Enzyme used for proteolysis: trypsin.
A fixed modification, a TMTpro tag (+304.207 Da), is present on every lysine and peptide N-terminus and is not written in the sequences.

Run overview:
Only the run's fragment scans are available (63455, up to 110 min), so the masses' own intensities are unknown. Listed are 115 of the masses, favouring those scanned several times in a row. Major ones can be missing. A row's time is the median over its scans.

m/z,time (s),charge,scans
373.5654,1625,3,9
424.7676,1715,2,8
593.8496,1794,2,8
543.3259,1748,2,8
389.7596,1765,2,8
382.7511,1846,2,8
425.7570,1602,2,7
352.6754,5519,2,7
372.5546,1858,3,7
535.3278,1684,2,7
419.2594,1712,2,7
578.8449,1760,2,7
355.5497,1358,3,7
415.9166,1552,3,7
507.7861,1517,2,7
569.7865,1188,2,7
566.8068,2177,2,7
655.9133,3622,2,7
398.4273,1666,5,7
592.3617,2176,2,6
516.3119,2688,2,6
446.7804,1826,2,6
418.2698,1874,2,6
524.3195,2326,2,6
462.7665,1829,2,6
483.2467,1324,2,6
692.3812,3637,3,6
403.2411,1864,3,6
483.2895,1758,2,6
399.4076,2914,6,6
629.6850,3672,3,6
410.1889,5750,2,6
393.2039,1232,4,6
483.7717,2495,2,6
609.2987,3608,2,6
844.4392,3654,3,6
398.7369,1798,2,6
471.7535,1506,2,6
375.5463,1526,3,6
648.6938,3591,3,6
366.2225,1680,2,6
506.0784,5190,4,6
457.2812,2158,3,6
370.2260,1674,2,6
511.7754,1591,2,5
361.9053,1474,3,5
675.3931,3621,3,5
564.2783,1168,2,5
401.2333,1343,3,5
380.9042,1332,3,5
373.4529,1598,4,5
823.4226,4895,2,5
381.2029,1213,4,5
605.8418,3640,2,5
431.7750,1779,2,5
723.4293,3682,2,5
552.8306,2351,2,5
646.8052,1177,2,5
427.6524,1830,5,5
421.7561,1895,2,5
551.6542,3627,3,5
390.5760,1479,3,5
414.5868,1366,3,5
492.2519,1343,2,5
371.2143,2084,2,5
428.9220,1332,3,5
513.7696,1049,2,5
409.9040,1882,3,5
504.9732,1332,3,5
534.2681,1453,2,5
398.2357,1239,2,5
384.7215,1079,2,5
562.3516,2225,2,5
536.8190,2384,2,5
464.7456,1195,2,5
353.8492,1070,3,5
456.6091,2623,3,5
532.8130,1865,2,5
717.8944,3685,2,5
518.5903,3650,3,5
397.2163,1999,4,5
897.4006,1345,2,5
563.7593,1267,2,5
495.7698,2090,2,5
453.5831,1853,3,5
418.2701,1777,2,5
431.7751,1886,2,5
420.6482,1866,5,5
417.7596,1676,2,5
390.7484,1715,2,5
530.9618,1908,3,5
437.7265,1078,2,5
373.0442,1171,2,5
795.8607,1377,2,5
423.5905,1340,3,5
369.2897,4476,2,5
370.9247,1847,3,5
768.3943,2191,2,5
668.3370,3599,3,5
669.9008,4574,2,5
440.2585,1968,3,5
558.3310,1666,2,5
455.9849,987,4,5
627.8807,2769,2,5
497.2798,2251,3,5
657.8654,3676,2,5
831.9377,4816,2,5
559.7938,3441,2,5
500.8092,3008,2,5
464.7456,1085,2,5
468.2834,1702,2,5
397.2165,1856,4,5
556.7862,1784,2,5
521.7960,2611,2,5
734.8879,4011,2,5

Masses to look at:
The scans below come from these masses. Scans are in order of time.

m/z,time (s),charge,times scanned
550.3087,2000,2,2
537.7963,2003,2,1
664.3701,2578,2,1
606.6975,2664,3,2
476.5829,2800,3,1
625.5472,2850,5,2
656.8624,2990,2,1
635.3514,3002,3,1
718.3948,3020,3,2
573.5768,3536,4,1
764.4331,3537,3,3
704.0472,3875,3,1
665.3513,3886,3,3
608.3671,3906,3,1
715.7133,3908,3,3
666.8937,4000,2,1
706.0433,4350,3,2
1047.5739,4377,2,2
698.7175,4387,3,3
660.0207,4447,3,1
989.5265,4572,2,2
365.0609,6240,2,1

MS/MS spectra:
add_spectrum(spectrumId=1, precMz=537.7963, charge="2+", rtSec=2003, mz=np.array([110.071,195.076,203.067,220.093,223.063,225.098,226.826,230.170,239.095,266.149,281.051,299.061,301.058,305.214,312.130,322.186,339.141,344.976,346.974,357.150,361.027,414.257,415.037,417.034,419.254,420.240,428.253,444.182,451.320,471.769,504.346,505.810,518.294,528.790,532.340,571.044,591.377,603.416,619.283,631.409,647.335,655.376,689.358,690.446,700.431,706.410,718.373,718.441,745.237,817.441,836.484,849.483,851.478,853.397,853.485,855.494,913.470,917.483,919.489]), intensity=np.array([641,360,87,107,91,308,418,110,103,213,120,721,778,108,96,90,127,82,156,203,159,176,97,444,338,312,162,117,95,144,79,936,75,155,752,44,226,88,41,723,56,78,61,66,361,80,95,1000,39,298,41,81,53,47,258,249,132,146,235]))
Assignment: NLVSHSN
ID confidence: very high
Could also be: -
Assigned peaks: y2 220.093 | y3 357.150 | y4 444.182 | b1 419.254 | b2 532.340 | b3 631.409 | b4 718.441 | b5 855.494 | b5^2+ 428.253 | b6^2+ 471.769 | y2-NH3 203.067 | y3-H2O 339.141 | b4-H2O 700.431 | a2 504.346 | a3 603.416 | a4 690.446 | prec-H2O^2+ 528.790 | SHS internal 312.130 | immonium H 110.071 | intact tag 305.214

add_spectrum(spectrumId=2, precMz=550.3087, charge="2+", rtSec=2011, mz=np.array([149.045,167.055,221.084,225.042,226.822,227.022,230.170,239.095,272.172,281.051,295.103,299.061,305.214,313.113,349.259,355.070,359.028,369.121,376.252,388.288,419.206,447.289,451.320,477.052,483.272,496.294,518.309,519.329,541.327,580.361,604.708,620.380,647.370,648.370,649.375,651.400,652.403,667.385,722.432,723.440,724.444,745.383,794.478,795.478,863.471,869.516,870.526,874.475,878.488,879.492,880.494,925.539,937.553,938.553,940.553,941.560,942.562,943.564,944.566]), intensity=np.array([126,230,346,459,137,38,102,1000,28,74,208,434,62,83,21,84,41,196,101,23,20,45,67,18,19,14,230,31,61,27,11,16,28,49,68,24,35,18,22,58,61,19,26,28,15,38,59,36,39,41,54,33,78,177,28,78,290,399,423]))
Assignment: unidentified

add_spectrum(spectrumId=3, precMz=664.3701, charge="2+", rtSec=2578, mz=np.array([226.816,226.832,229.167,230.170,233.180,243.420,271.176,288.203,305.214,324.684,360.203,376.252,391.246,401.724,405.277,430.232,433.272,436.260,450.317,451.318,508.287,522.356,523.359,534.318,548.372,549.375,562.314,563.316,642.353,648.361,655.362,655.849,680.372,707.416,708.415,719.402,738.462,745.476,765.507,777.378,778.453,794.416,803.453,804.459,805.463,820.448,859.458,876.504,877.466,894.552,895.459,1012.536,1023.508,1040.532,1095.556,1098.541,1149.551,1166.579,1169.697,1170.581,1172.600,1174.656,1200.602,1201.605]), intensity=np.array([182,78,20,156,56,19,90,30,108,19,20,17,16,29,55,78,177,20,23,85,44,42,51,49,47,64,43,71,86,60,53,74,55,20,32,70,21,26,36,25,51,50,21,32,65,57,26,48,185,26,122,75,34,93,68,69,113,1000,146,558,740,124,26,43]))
Assignment: QTNATGYLR
ID confidence: very high
Could also be: -
Assigned peaks: y2 288.203 | y4 508.287 | y6 680.372 | y7 794.416 | y8 895.459 | b1 433.272 | b2 534.318 | b3 648.361 | b4 719.402 | b5 820.448 | b6 877.466 | b7 1040.532 | y2-NH3 271.176 | b6-H2O 859.458 | b7-NH3 1023.508 | a1 405.277 | a7 1012.536 | prec-H2O^2+ 655.362 | prec-NH3^2+ 655.849 | intact tag 305.214

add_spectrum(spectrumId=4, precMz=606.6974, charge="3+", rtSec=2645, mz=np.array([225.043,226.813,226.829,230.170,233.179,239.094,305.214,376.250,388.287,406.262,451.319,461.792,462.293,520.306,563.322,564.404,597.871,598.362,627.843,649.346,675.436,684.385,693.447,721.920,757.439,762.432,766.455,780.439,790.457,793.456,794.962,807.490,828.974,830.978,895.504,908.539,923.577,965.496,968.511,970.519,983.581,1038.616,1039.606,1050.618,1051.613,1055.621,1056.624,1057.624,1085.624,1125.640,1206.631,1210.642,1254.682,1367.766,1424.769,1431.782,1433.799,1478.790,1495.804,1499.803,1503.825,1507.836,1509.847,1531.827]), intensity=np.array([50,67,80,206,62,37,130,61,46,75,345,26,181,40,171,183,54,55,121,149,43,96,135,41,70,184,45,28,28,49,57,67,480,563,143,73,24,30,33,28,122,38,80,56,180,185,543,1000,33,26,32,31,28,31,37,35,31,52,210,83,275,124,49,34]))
Assignment: AKDSDEIK
ID confidence: very high
Could also be: -
Assigned peaks: y1 451.319 | y2 564.404 | y3 693.447 | y5 895.504 | y7^2+ 721.920 | b1 376.250 | b3 923.577 | b3^2+ 462.293 | b5 1125.640 | b5^2+ 563.322 | b6 1254.682 | b6^2+ 627.843 | b7 1367.766 | b7^2+ 684.385 | y3-H2O 675.436 | y4-H2O 790.457 | intact tag 305.214

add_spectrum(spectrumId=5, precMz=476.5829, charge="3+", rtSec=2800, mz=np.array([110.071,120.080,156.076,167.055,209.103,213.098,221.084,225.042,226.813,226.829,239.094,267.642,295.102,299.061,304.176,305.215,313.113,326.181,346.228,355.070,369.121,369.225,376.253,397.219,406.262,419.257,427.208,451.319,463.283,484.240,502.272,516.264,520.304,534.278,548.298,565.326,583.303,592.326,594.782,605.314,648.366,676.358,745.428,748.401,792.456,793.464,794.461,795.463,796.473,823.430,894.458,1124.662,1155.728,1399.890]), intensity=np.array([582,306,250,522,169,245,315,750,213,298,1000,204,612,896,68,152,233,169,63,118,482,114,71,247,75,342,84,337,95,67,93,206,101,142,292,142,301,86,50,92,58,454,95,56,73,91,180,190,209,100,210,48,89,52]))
Assignment: NEQFAHALGH
ID confidence: very high
Could also be: -
Assigned peaks: y1 156.076 | y2 213.098 | y3 326.181 | y4 397.219 | y5 534.278 | y5^2+ 267.642 | y6 605.314 | b1 419.257 | b2 548.298 | b3 676.358 | b4 823.430 | b5 894.458 | b6^2+ 516.264 | a2 520.304 | a3 648.366 | FAHA internal 427.208 | immonium H 110.071 | immonium F 120.080 | intact tag 305.215

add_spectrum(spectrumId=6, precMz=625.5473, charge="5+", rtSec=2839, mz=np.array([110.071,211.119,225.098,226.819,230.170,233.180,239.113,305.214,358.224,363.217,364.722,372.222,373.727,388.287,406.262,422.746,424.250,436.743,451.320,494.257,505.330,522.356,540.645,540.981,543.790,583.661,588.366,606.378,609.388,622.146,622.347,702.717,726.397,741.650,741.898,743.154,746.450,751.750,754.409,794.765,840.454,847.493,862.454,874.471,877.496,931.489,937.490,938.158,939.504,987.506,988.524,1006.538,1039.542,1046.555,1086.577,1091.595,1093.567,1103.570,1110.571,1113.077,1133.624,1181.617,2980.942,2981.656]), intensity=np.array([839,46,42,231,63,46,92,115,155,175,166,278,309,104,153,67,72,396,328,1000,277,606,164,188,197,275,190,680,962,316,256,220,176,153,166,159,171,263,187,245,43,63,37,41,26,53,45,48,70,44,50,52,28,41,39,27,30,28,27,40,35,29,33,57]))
Assignment: TVTHEDVTKEELGGATTHSAK
ID confidence: very high
Could also be: -
Assigned peaks: y1 451.320 | y2 522.356 | y3 609.388 | y4 746.450 | y4^2+ 373.727 | y5 847.493 | y5^2+ 424.250 | y9 1133.624 | b1 406.262 | b2 505.330 | b3 606.378 | b4^2+ 372.222 | b5^2+ 436.743 | b6 987.506 | b6^2+ 494.257 | b7 1086.577 | b7^2+ 543.790 | b9^3+ 540.645 | b10^3+ 583.661 | b11^2+ 939.504 | y4-H2O^2+ 364.722 | b3-H2O 588.366 | b4-H2O^2+ 363.217 | prec-NH3^5+ 622.146 | TH-CO internal 211.119 | HS internal 225.098 | TH internal 239.113 | immonium H 110.071 | intact tag 305.214 | b9^3+ isotope 540.981 | prec-NH3^5+ isotope 622.347

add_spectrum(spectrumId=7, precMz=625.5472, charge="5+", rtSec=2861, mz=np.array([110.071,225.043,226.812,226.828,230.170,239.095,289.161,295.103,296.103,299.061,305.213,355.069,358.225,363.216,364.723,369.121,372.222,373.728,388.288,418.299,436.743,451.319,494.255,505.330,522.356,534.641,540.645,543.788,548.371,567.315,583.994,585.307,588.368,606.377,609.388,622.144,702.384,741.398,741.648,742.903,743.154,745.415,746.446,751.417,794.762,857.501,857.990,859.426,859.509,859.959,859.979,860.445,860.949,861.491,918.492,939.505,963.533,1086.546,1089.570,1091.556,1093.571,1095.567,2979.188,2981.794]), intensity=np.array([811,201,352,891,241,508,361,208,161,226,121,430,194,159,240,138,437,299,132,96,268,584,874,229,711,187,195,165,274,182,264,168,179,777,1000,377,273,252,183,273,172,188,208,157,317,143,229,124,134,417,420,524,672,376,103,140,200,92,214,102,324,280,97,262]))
Same precursor as scan 6 and at about the same time. The peaks in common include that scan's b7^2+, b9^3+, b11^2+, y1, y2, y3, y4 and y4^2+.
Assignment: TVTHEDVTKEELGGATTHSAK
ID confidence: very high
Could also be: -
Assigned peaks: y1 451.319 | y2 522.356 | y3 609.388 | y4 746.446 | y4^2+ 373.728 | y9^2+ 567.315 | y16^3+ 751.417 | b2 505.330 | b3 606.377 | b4^2+ 372.222 | b5^2+ 436.743 | b6^2+ 494.255 | b7^2+ 543.788 | b9^3+ 540.645 | b11^2+ 939.505 | b14^3+ 702.384 | y4-H2O^2+ 364.723 | b3-H2O 588.368 | b4-H2O^2+ 363.216 | b8-H2O^2+ 585.307 | prec-NH3^5+ 622.144 | immonium H 110.071 | intact tag 305.213

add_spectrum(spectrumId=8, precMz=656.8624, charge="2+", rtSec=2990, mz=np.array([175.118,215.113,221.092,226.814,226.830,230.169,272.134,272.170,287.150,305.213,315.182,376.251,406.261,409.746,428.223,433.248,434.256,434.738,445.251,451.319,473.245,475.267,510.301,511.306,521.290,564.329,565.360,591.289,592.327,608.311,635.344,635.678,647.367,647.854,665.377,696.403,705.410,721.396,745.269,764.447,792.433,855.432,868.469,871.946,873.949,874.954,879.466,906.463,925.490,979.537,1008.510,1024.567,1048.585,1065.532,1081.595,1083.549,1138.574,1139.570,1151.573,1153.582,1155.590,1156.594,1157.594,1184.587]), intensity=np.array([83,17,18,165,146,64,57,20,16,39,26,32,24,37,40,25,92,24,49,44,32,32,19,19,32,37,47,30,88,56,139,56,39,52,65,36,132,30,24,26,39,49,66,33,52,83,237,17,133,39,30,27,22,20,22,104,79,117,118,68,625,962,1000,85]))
Assignment: ESALYGVGGR
ID confidence: very high
Could also be: -
Assigned peaks: y1 175.118 | y5 445.251 | y6 608.311 | y7 721.396 | y8 792.433 | y9 879.466 | b1 434.256 | b2 521.290 | b3 592.327 | b4 705.410 | b5 868.469 | b6 925.490 | b7 1024.567 | b8 1081.595 | y2-NH3 215.113 | y3-NH3 272.134 | y5-NH3 428.223 | y6-NH3 591.289 | a1 406.261 | a3 564.329 | prec-H2O^2+ 647.854 | intact tag 305.213

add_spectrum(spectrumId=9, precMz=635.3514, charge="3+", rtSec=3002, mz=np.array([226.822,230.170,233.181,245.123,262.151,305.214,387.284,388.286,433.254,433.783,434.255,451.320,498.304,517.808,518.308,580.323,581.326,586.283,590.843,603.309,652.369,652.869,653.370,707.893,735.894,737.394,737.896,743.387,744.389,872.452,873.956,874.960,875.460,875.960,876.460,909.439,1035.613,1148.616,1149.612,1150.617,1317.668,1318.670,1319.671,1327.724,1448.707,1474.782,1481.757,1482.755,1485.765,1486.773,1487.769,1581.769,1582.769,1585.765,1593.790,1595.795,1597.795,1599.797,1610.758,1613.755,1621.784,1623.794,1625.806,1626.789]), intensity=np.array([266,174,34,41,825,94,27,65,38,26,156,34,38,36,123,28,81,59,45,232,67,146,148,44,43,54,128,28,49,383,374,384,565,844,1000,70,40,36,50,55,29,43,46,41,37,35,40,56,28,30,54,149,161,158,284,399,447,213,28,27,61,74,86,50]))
Assignment: EKEGQSFLDSR
ID confidence: very high
Could also be: -
Assigned peaks: y2 262.151 | y8 909.439 | y10^2+ 735.894 | b1 434.255 | b2^2+ 433.783 | b3^2+ 498.304 | b5^2+ 590.843 | b7^2+ 707.893 | y2-NH3 245.123 | b4-H2O^2+ 517.808 | intact tag 305.214

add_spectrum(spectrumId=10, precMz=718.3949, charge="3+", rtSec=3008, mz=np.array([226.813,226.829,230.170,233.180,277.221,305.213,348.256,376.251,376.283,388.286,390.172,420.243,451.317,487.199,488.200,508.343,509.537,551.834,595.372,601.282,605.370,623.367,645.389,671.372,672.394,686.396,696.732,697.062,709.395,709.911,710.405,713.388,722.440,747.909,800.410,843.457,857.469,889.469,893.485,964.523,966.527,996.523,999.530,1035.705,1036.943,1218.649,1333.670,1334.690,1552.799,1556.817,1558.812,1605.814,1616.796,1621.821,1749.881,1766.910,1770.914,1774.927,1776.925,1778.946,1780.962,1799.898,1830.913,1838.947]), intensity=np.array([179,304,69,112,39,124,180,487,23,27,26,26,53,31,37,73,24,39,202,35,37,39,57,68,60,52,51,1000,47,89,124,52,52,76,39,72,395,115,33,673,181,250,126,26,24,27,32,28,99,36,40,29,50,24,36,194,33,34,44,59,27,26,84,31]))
Assignment: APM[Oxidation]DEFKDSGK
ID confidence: very high
Could also be: -
Assigned peaks: y1 451.317 | y2 508.343 | y3 595.372 | y4 710.405 | y6^2+ 645.389 | y7^2+ 709.911 | y10^2+ 889.469 | b1 376.251 | b8 1558.812 | y10-CH4SO^2+ 857.469 | b4-CH4SO 671.372 | b5-CH4SO 800.410 | b7-H2O^2+ 713.388 | a1 348.256 | prec-CH4SO^3+ 697.062 | intact tag 305.213

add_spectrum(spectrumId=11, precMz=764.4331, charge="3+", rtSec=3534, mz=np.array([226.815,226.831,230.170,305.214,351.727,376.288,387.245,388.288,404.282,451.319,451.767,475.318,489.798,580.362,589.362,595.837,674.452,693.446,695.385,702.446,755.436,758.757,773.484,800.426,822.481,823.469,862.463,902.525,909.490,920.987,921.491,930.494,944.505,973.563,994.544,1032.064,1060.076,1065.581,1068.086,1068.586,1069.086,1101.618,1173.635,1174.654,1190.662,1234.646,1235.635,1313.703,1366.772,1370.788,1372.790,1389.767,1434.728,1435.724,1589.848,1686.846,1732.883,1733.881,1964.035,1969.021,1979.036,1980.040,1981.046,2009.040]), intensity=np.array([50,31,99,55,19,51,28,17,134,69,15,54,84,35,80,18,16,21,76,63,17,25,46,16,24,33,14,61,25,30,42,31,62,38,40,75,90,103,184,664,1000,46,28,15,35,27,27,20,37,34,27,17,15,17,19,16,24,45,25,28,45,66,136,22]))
Assignment: VANLAEAQPDREIEK
ID confidence: very high
Could also be: -
Assigned peaks: y1 451.319 | y2 580.362 | y3 693.446 | y4 822.481 | y5^2+ 489.798 | y7 1190.662 | y7^2+ 595.837 | y9 1389.767 | y9^2+ 695.385 | y11 1589.848 | y14^2+ 944.505 | b1 404.282 | b2 475.318 | b3 589.362 | b4 702.446 | b5 773.484 | b6 902.525 | b7 973.563 | b8 1101.618 | b10 1313.703 | b14^2+ 920.987 | y7-NH3 1173.635 | a1 376.288 | a4 674.452 | prec-NH3^3+ 758.757 | intact tag 305.214 | b14^2+ isotope 921.491

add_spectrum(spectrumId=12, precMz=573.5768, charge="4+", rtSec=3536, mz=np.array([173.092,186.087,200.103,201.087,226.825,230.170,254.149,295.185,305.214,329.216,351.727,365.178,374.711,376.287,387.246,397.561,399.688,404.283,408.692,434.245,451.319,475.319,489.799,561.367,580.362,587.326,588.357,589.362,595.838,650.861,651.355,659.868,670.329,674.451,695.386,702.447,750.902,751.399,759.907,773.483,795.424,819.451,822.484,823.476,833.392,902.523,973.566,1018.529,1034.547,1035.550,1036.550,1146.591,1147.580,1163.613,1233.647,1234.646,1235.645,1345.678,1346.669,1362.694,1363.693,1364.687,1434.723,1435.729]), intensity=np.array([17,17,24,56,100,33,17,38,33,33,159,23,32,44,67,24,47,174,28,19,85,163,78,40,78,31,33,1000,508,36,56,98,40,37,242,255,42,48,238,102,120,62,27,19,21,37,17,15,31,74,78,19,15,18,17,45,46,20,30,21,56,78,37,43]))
Same neutral mass as scan 11, in a different charge state and at about the same time. The peaks in common include scan 11's b6, b7, y1, y2, y4, y5^2+, y7^2+ and y9^2+.
Assignment: VANLAEAQPDREIEK
ID confidence: very high
Could also be: -
Assigned peaks: y1 451.319 | y2 580.362 | y4 822.484 | y5^2+ 489.799 | y7^2+ 595.838 | y7^3+ 397.561 | y8^2+ 659.868 | y9^2+ 695.386 | y10^2+ 759.907 | y11^2+ 795.424 | b1 404.283 | b2 475.319 | b3 589.362 | b4 702.447 | b5 773.483 | b6 902.523 | b7 973.566 | y7-NH3^2+ 587.326 | y8-H2O^2+ 650.861 | y8-NH3^2+ 651.355 | y10-H2O^2+ 750.902 | y10-NH3^2+ 751.399 | a1 376.287 | a3 561.367 | a4 674.451 | AE-CO internal 173.092 | AN internal 186.087 | AQ internal 200.103 | AE internal 201.087 | intact tag 305.214

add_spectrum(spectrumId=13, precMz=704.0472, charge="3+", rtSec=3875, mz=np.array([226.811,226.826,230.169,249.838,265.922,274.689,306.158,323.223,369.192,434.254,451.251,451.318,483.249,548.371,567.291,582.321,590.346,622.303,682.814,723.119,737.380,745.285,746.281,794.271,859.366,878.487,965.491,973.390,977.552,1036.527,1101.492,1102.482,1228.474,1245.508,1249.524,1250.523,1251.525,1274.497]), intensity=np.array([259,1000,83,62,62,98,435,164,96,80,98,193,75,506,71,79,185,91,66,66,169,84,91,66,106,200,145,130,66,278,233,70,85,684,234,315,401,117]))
Assignment: GIDM[Oxidation]LDAPVSGGEPK
ID confidence: very high
Could also be: -
Assigned peaks: y1 451.318 | y2 548.371 | y2^2+ 274.689 | y6 878.487 | y7 977.552 | b3 590.346 | b4 737.380 | b6 965.491 | b7 1036.527

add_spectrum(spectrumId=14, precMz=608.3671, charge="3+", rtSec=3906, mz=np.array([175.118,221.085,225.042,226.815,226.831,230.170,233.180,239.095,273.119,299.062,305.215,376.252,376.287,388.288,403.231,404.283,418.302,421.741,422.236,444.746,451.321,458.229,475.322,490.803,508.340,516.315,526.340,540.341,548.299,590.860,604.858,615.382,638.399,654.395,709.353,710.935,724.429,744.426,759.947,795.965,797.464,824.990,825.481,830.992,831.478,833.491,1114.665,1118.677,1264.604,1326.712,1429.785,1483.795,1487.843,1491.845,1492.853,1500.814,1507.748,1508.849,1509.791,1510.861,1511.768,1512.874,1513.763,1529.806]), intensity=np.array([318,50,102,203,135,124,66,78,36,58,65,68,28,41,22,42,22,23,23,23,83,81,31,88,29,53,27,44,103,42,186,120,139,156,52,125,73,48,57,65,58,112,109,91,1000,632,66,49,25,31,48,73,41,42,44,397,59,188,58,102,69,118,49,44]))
Assignment: AGDKVEVLIDR
ID confidence: very high
Could also be: -
Assigned peaks: y1 175.118 | y3 403.231 | y4 516.315 | y5 615.382 | y6 744.426 | y8^2+ 638.399 | y10^2+ 724.429 | b1 376.252 | b3 548.299 | b4^2+ 490.803 | b5^2+ 540.341 | b6^2+ 604.858 | b7^2+ 654.395 | b8^2+ 710.935 | b10^2+ 824.990 | y2-NH3 273.119 | y7-H2O 825.481 | intact tag 305.215

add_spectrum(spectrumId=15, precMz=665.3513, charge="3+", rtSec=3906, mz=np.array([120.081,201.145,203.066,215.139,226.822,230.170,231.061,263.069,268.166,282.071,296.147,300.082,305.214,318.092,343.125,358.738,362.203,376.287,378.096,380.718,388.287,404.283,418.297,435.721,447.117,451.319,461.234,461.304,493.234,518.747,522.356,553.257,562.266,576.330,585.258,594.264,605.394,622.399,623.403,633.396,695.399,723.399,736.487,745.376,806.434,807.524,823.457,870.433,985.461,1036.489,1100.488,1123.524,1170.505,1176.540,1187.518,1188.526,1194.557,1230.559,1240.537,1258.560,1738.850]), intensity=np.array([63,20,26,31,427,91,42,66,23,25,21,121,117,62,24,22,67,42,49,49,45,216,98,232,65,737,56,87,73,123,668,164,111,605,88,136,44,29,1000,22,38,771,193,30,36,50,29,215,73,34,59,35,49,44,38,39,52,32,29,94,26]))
Assignment: VGN[Deamidated]FM[Oxidation]DDSAITAK
ID confidence: very high
Could also be: -
Assigned peaks: y1 451.319 | y2 522.356 | y3 623.403 | y4 736.487 | y5 807.524 | b1 404.283 | b2 461.304 | b3 576.330 | b4 723.399 | b5 870.433 | b6 985.461 | b7 1100.488 | b8 1187.518 | b9 1258.560 | y3-H2O 605.394 | b5-CH4SO 806.434 | b7-CH4SO 1036.489 | b8-CH4SO 1123.524 | b9-CH4SO 1194.557 | b9-H2O 1240.537 | a1 376.287 | a4 695.399 | a9 1230.559 | DS internal 203.066 | IT internal 215.139 | DD internal 231.061 | M[Oxidation]D internal 263.069 | DDS-H2O internal 300.082 | DDS internal 318.092 | M[Oxidation]DD internal 378.096 | immonium F 120.081 | intact tag 305.214 | b8 isotope 1188.526

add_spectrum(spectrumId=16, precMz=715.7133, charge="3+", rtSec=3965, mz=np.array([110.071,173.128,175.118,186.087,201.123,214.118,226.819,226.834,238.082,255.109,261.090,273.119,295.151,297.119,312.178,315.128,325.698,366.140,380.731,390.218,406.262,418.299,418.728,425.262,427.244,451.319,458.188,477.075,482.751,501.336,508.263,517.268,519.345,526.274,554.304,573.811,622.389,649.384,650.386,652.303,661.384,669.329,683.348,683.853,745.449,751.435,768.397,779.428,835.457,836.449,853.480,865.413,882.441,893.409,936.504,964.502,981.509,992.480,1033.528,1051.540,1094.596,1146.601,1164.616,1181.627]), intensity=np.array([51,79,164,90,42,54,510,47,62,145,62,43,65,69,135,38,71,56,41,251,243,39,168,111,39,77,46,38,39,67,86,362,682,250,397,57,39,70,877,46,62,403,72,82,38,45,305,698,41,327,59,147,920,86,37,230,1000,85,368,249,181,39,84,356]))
Assignment: TIMEGQSIVNVDEIHR
ID confidence: very high
Could also be: -
Assigned peaks: y1 175.118 | y2 312.178 | y3 425.262 | y4 554.304 | y5 669.329 | y6 768.397 | y7 882.441 | y8 981.509 | y9 1094.596 | y10 1181.627 | y12^2+ 683.853 | b1 406.262 | b2 519.345 | b3 650.386 | b4 779.428 | b5 836.449 | b6 964.502 | b7 1051.540 | b8 1164.616 | y2-NH3 295.151 | y5-NH3 652.303 | y7-NH3 865.413 | b2-H2O 501.336 | b7-H2O 1033.528 | a3 622.389 | a4 751.435 | SI-CO internal 173.128 | GQ internal 186.087 | SI internal 201.123 | VN internal 214.118 | GQS-H2O internal 255.109 | ME internal 261.090 | GQS internal 273.119 | EGQ-H2O internal 297.119 | EGQ internal 315.128 | NVDE internal 458.188 | immonium H 110.071

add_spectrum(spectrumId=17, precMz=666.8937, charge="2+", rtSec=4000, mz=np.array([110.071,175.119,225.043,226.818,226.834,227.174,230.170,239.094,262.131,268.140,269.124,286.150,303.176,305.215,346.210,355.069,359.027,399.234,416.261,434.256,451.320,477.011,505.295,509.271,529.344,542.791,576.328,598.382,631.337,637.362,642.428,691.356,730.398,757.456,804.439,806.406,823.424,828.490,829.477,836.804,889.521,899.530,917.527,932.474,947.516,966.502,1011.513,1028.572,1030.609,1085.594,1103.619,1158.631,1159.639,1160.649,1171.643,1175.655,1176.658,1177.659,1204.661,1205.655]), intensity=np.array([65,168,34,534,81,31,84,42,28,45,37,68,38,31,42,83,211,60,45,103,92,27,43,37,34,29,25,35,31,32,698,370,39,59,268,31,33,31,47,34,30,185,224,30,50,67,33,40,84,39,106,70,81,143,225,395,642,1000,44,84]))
Assignment: EAADLLLQR
ID confidence: very high
Could also be: -
Assigned peaks: y1 175.119 | y2 303.176 | y3 416.261 | y4 529.344 | y5 642.428 | y6 757.456 | y7 828.490 | y8 899.530 | b1 434.256 | b2 505.295 | b3 576.328 | b4 691.356 | b5 804.439 | b6 917.527 | b7 1030.609 | y2-NH3 286.150 | y3-NH3 399.234 | intact tag 305.215

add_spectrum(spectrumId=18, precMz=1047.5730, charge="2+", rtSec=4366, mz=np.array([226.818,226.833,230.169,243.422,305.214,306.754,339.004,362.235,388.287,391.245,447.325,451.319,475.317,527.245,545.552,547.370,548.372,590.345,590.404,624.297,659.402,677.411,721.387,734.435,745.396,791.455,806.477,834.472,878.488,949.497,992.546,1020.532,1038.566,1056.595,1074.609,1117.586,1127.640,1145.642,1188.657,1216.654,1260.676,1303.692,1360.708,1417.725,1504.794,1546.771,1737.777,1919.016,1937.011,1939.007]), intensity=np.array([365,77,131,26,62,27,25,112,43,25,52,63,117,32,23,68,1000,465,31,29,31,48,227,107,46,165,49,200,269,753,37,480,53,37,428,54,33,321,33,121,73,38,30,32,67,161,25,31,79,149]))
Relative to scan 13, this peptide measures about 15.99 Da lighter. The peaks in common include scan 13's b3, y1, y2 and y6. Shifted by that mass: scan 13's b4 to 721.387, b6 to 949.497, b7 to 1020.532.
Assignment: GIDMLDAPVSGGEPK
ID confidence: very high
Could also be: -
Assigned peaks: y1 451.319 | y2 548.372 | y3 677.411 | y4 734.435 | y5 791.455 | y6 878.488 | y8 1074.609 | y9 1145.642 | y10 1260.676 | y12 1504.794 | b1 362.235 | b2 475.317 | b3 590.345 | b4 721.387 | b5 834.472 | b6 949.497 | b7 1020.532 | b8 1117.586 | b9 1216.654 | b10 1303.692 | b11 1360.708 | b12 1417.725 | b13 1546.771 | y3-H2O 659.402 | y8-H2O 1056.595 | y9-H2O 1127.640 | a2 447.325 | a5 806.477 | a9 1188.657 | prec-H2O^2+ 1038.566 | PVSGGE internal 527.245 | intact tag 305.214

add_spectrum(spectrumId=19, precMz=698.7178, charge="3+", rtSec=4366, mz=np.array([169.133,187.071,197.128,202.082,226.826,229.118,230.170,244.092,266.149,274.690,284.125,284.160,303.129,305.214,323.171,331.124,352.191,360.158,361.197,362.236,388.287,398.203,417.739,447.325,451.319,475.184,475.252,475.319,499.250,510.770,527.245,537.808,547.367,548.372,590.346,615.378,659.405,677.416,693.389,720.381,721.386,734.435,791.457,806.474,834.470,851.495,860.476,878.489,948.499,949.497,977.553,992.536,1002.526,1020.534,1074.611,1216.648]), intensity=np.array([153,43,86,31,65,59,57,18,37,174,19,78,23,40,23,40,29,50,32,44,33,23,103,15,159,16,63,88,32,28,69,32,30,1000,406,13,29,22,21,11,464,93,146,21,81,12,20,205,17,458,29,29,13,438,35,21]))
Same neutral mass as scan 18, in a different charge state and at about the same time. The peaks in common include scan 18's b9, y1, y2, y3, y4, y5, y6 and y8.
Assignment: GIDMLDAPVSGGEPK
ID confidence: very high
Could also be: -
Assigned peaks: y1 451.319 | y2 548.372 | y2^2+ 274.690 | y3 677.416 | y4 734.435 | y5 791.457 | y6 878.489 | y7 977.553 | y8 1074.611 | y8^2+ 537.808 | b1 362.236 | b2 475.319 | b3 590.346 | b4 721.386 | b5 834.470 | b6 949.497 | b7 1020.534 | b9 1216.648 | y3-H2O 659.405 | y6-H2O 860.476 | b7-H2O 1002.526 | a2 447.325 | a4 693.389 | a5 806.474 | a7 992.536 | PV-CO internal 169.133 | DA internal 187.071 | PV internal 197.128 | SGG internal 202.082 | ID internal 229.118 | GGE internal 244.092 | PVS-H2O internal 266.149 | DAP internal 284.125 | PVS internal 284.160 | SGGE internal 331.124 | IDM internal 360.158 | PVSGG internal 398.203 | DMLD internal 475.184 | PVSGGE internal 527.245 | intact tag 305.214

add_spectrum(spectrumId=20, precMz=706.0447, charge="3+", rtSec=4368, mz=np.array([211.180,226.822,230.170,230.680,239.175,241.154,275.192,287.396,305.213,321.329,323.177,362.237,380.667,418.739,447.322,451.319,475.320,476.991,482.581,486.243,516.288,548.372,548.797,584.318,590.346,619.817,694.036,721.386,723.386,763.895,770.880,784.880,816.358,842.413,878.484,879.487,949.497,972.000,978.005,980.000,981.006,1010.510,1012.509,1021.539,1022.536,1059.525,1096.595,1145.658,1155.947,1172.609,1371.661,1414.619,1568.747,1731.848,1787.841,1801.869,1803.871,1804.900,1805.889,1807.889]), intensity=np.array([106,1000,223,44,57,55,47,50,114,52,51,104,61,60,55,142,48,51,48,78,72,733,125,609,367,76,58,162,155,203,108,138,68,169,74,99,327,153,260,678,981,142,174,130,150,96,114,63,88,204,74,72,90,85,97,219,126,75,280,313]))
Against scan 19, this peptide measures about 21.98 Da heavier. Shared peaks include scan 19's b1, b2, b3, b4, b6, y1 and y2. Moved by the same mass, divided by the ion's charge: scan 19's y8 to 1096.595, y8^2+ to 548.797.
Assignment: GIDMLDAPVSGGEPK + a sodium ion in place of a proton (+21.982 Da) (site open)
ID confidence: high
Could also be: -
Assigned peaks: y1 451.319 | y2 548.372 | y8 1096.595 | y8^2+ 548.797 | y9^2+ 584.318 | y12^2+ 763.895 | b1 362.237 | b2 475.320 | b3 590.346 | b4 721.386 | b6 949.497 | b13 1568.747 | a2 447.322 | intact tag 305.213

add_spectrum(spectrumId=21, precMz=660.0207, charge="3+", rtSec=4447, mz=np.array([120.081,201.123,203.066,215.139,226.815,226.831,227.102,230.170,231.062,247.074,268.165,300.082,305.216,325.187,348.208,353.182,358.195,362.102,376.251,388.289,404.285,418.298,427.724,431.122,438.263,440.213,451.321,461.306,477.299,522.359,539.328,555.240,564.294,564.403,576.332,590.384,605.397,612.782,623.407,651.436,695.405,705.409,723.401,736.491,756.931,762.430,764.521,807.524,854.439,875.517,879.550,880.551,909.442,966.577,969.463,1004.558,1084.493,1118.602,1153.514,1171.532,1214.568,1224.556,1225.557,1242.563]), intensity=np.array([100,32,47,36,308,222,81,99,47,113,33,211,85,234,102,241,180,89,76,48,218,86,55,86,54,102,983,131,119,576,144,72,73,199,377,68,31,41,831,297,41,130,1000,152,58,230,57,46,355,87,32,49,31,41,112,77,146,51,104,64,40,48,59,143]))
Compared with scan 15, this peptide measures about 15.99 Da lighter. Shared peaks include scan 15's b2, b3, b4, y1, y2, y3, y4 and y5. Moved by the same mass: scan 15's b5 to 854.439, b6 to 969.463, b7 to 1084.493, b8 to 1171.532, b9 to 1242.563.
Assignment: VGN[Deamidated]FMDDSAITAK
ID confidence: very high
Could also be: -
Assigned peaks: y1 451.321 | y2 522.359 | y3 623.407 | y4 736.491 | y5 807.524 | b1 404.285 | b2 461.306 | b3 576.332 | b4 723.401 | b5 854.439 | b6 969.463 | b7 1084.493 | b8 1171.532 | b9 1242.563 | y3-H2O 605.397 | b8-H2O 1153.514 | b9-H2O 1224.556 | a4 695.405 | a9 1214.568 | DS internal 203.066 | IT internal 215.139 | DD internal 231.062 | MD internal 247.074 | MDD internal 362.102 | immonium F 120.081 | intact tag 305.216 | b9-H2O isotope 1225.557

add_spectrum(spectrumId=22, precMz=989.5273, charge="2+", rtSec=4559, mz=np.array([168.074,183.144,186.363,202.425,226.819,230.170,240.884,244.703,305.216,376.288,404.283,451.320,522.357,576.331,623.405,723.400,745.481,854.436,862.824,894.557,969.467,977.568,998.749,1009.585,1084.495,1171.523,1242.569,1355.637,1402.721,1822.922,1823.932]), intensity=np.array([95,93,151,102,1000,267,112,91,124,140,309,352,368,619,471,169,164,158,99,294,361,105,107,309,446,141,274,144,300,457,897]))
Same neutral mass as scan 21, in a different charge state, but 2 min later. Recurring here: scan 21's b5, b6, b7, b8, b9, y1, y2 and y3.
Assignment: VGN[Deamidated]FMDDSAITAK
ID confidence: very high
Could also be: -
Assigned peaks: y1 451.320 | y2 522.357 | y3 623.405 | y6 894.557 | y7 1009.585 | y10 1402.721 | b1 404.283 | b3 576.331 | b4 723.400 | b5 854.436 | b6 969.467 | b7 1084.495 | b8 1171.523 | b9 1242.569 | b10 1355.637 | a1 376.288 | intact tag 305.216

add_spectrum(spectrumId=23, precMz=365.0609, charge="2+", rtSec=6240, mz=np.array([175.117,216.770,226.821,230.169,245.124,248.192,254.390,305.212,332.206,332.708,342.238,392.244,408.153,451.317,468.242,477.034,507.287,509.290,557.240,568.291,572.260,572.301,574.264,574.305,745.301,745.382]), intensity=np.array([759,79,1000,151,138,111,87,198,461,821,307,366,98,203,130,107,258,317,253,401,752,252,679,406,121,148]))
Assignment: none found

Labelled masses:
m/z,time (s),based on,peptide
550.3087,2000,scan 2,unassigned
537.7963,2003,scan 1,NLVSHSN
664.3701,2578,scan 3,QTNATGYLR
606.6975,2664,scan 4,AKDSDEIK
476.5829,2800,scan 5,NEQFAHALGH
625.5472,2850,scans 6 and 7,TVTHEDVTKEELGGATTHSAK
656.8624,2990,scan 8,ESALYGVGGR
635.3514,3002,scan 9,EKEGQSFLDSR
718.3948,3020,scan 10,APM[Oxidation]DEFKDSGK
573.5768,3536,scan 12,VANLAEAQPDREIEK
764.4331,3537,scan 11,VANLAEAQPDREIEK
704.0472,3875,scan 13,GIDM[Oxidation]LDAPVSGGEPK
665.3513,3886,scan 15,VGN[Deamidated]FM[Oxidation]DDSAITAK
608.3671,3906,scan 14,AGDKVEVLIDR
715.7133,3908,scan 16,TIMEGQSIVNVDEIHR
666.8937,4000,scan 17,EAADLLLQR
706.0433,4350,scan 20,GIDMLDAPVSGGEPK with a sodium ion in place of a proton (+21.982 Da); the site is not settled
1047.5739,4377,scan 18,GIDMLDAPVSGGEPK
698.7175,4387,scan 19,GIDMLDAPVSGGEPK
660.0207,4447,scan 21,VGN[Deamidated]FMDDSAITAK
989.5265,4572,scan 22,VGN[Deamidated]FMDDSAITAK
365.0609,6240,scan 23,unassigned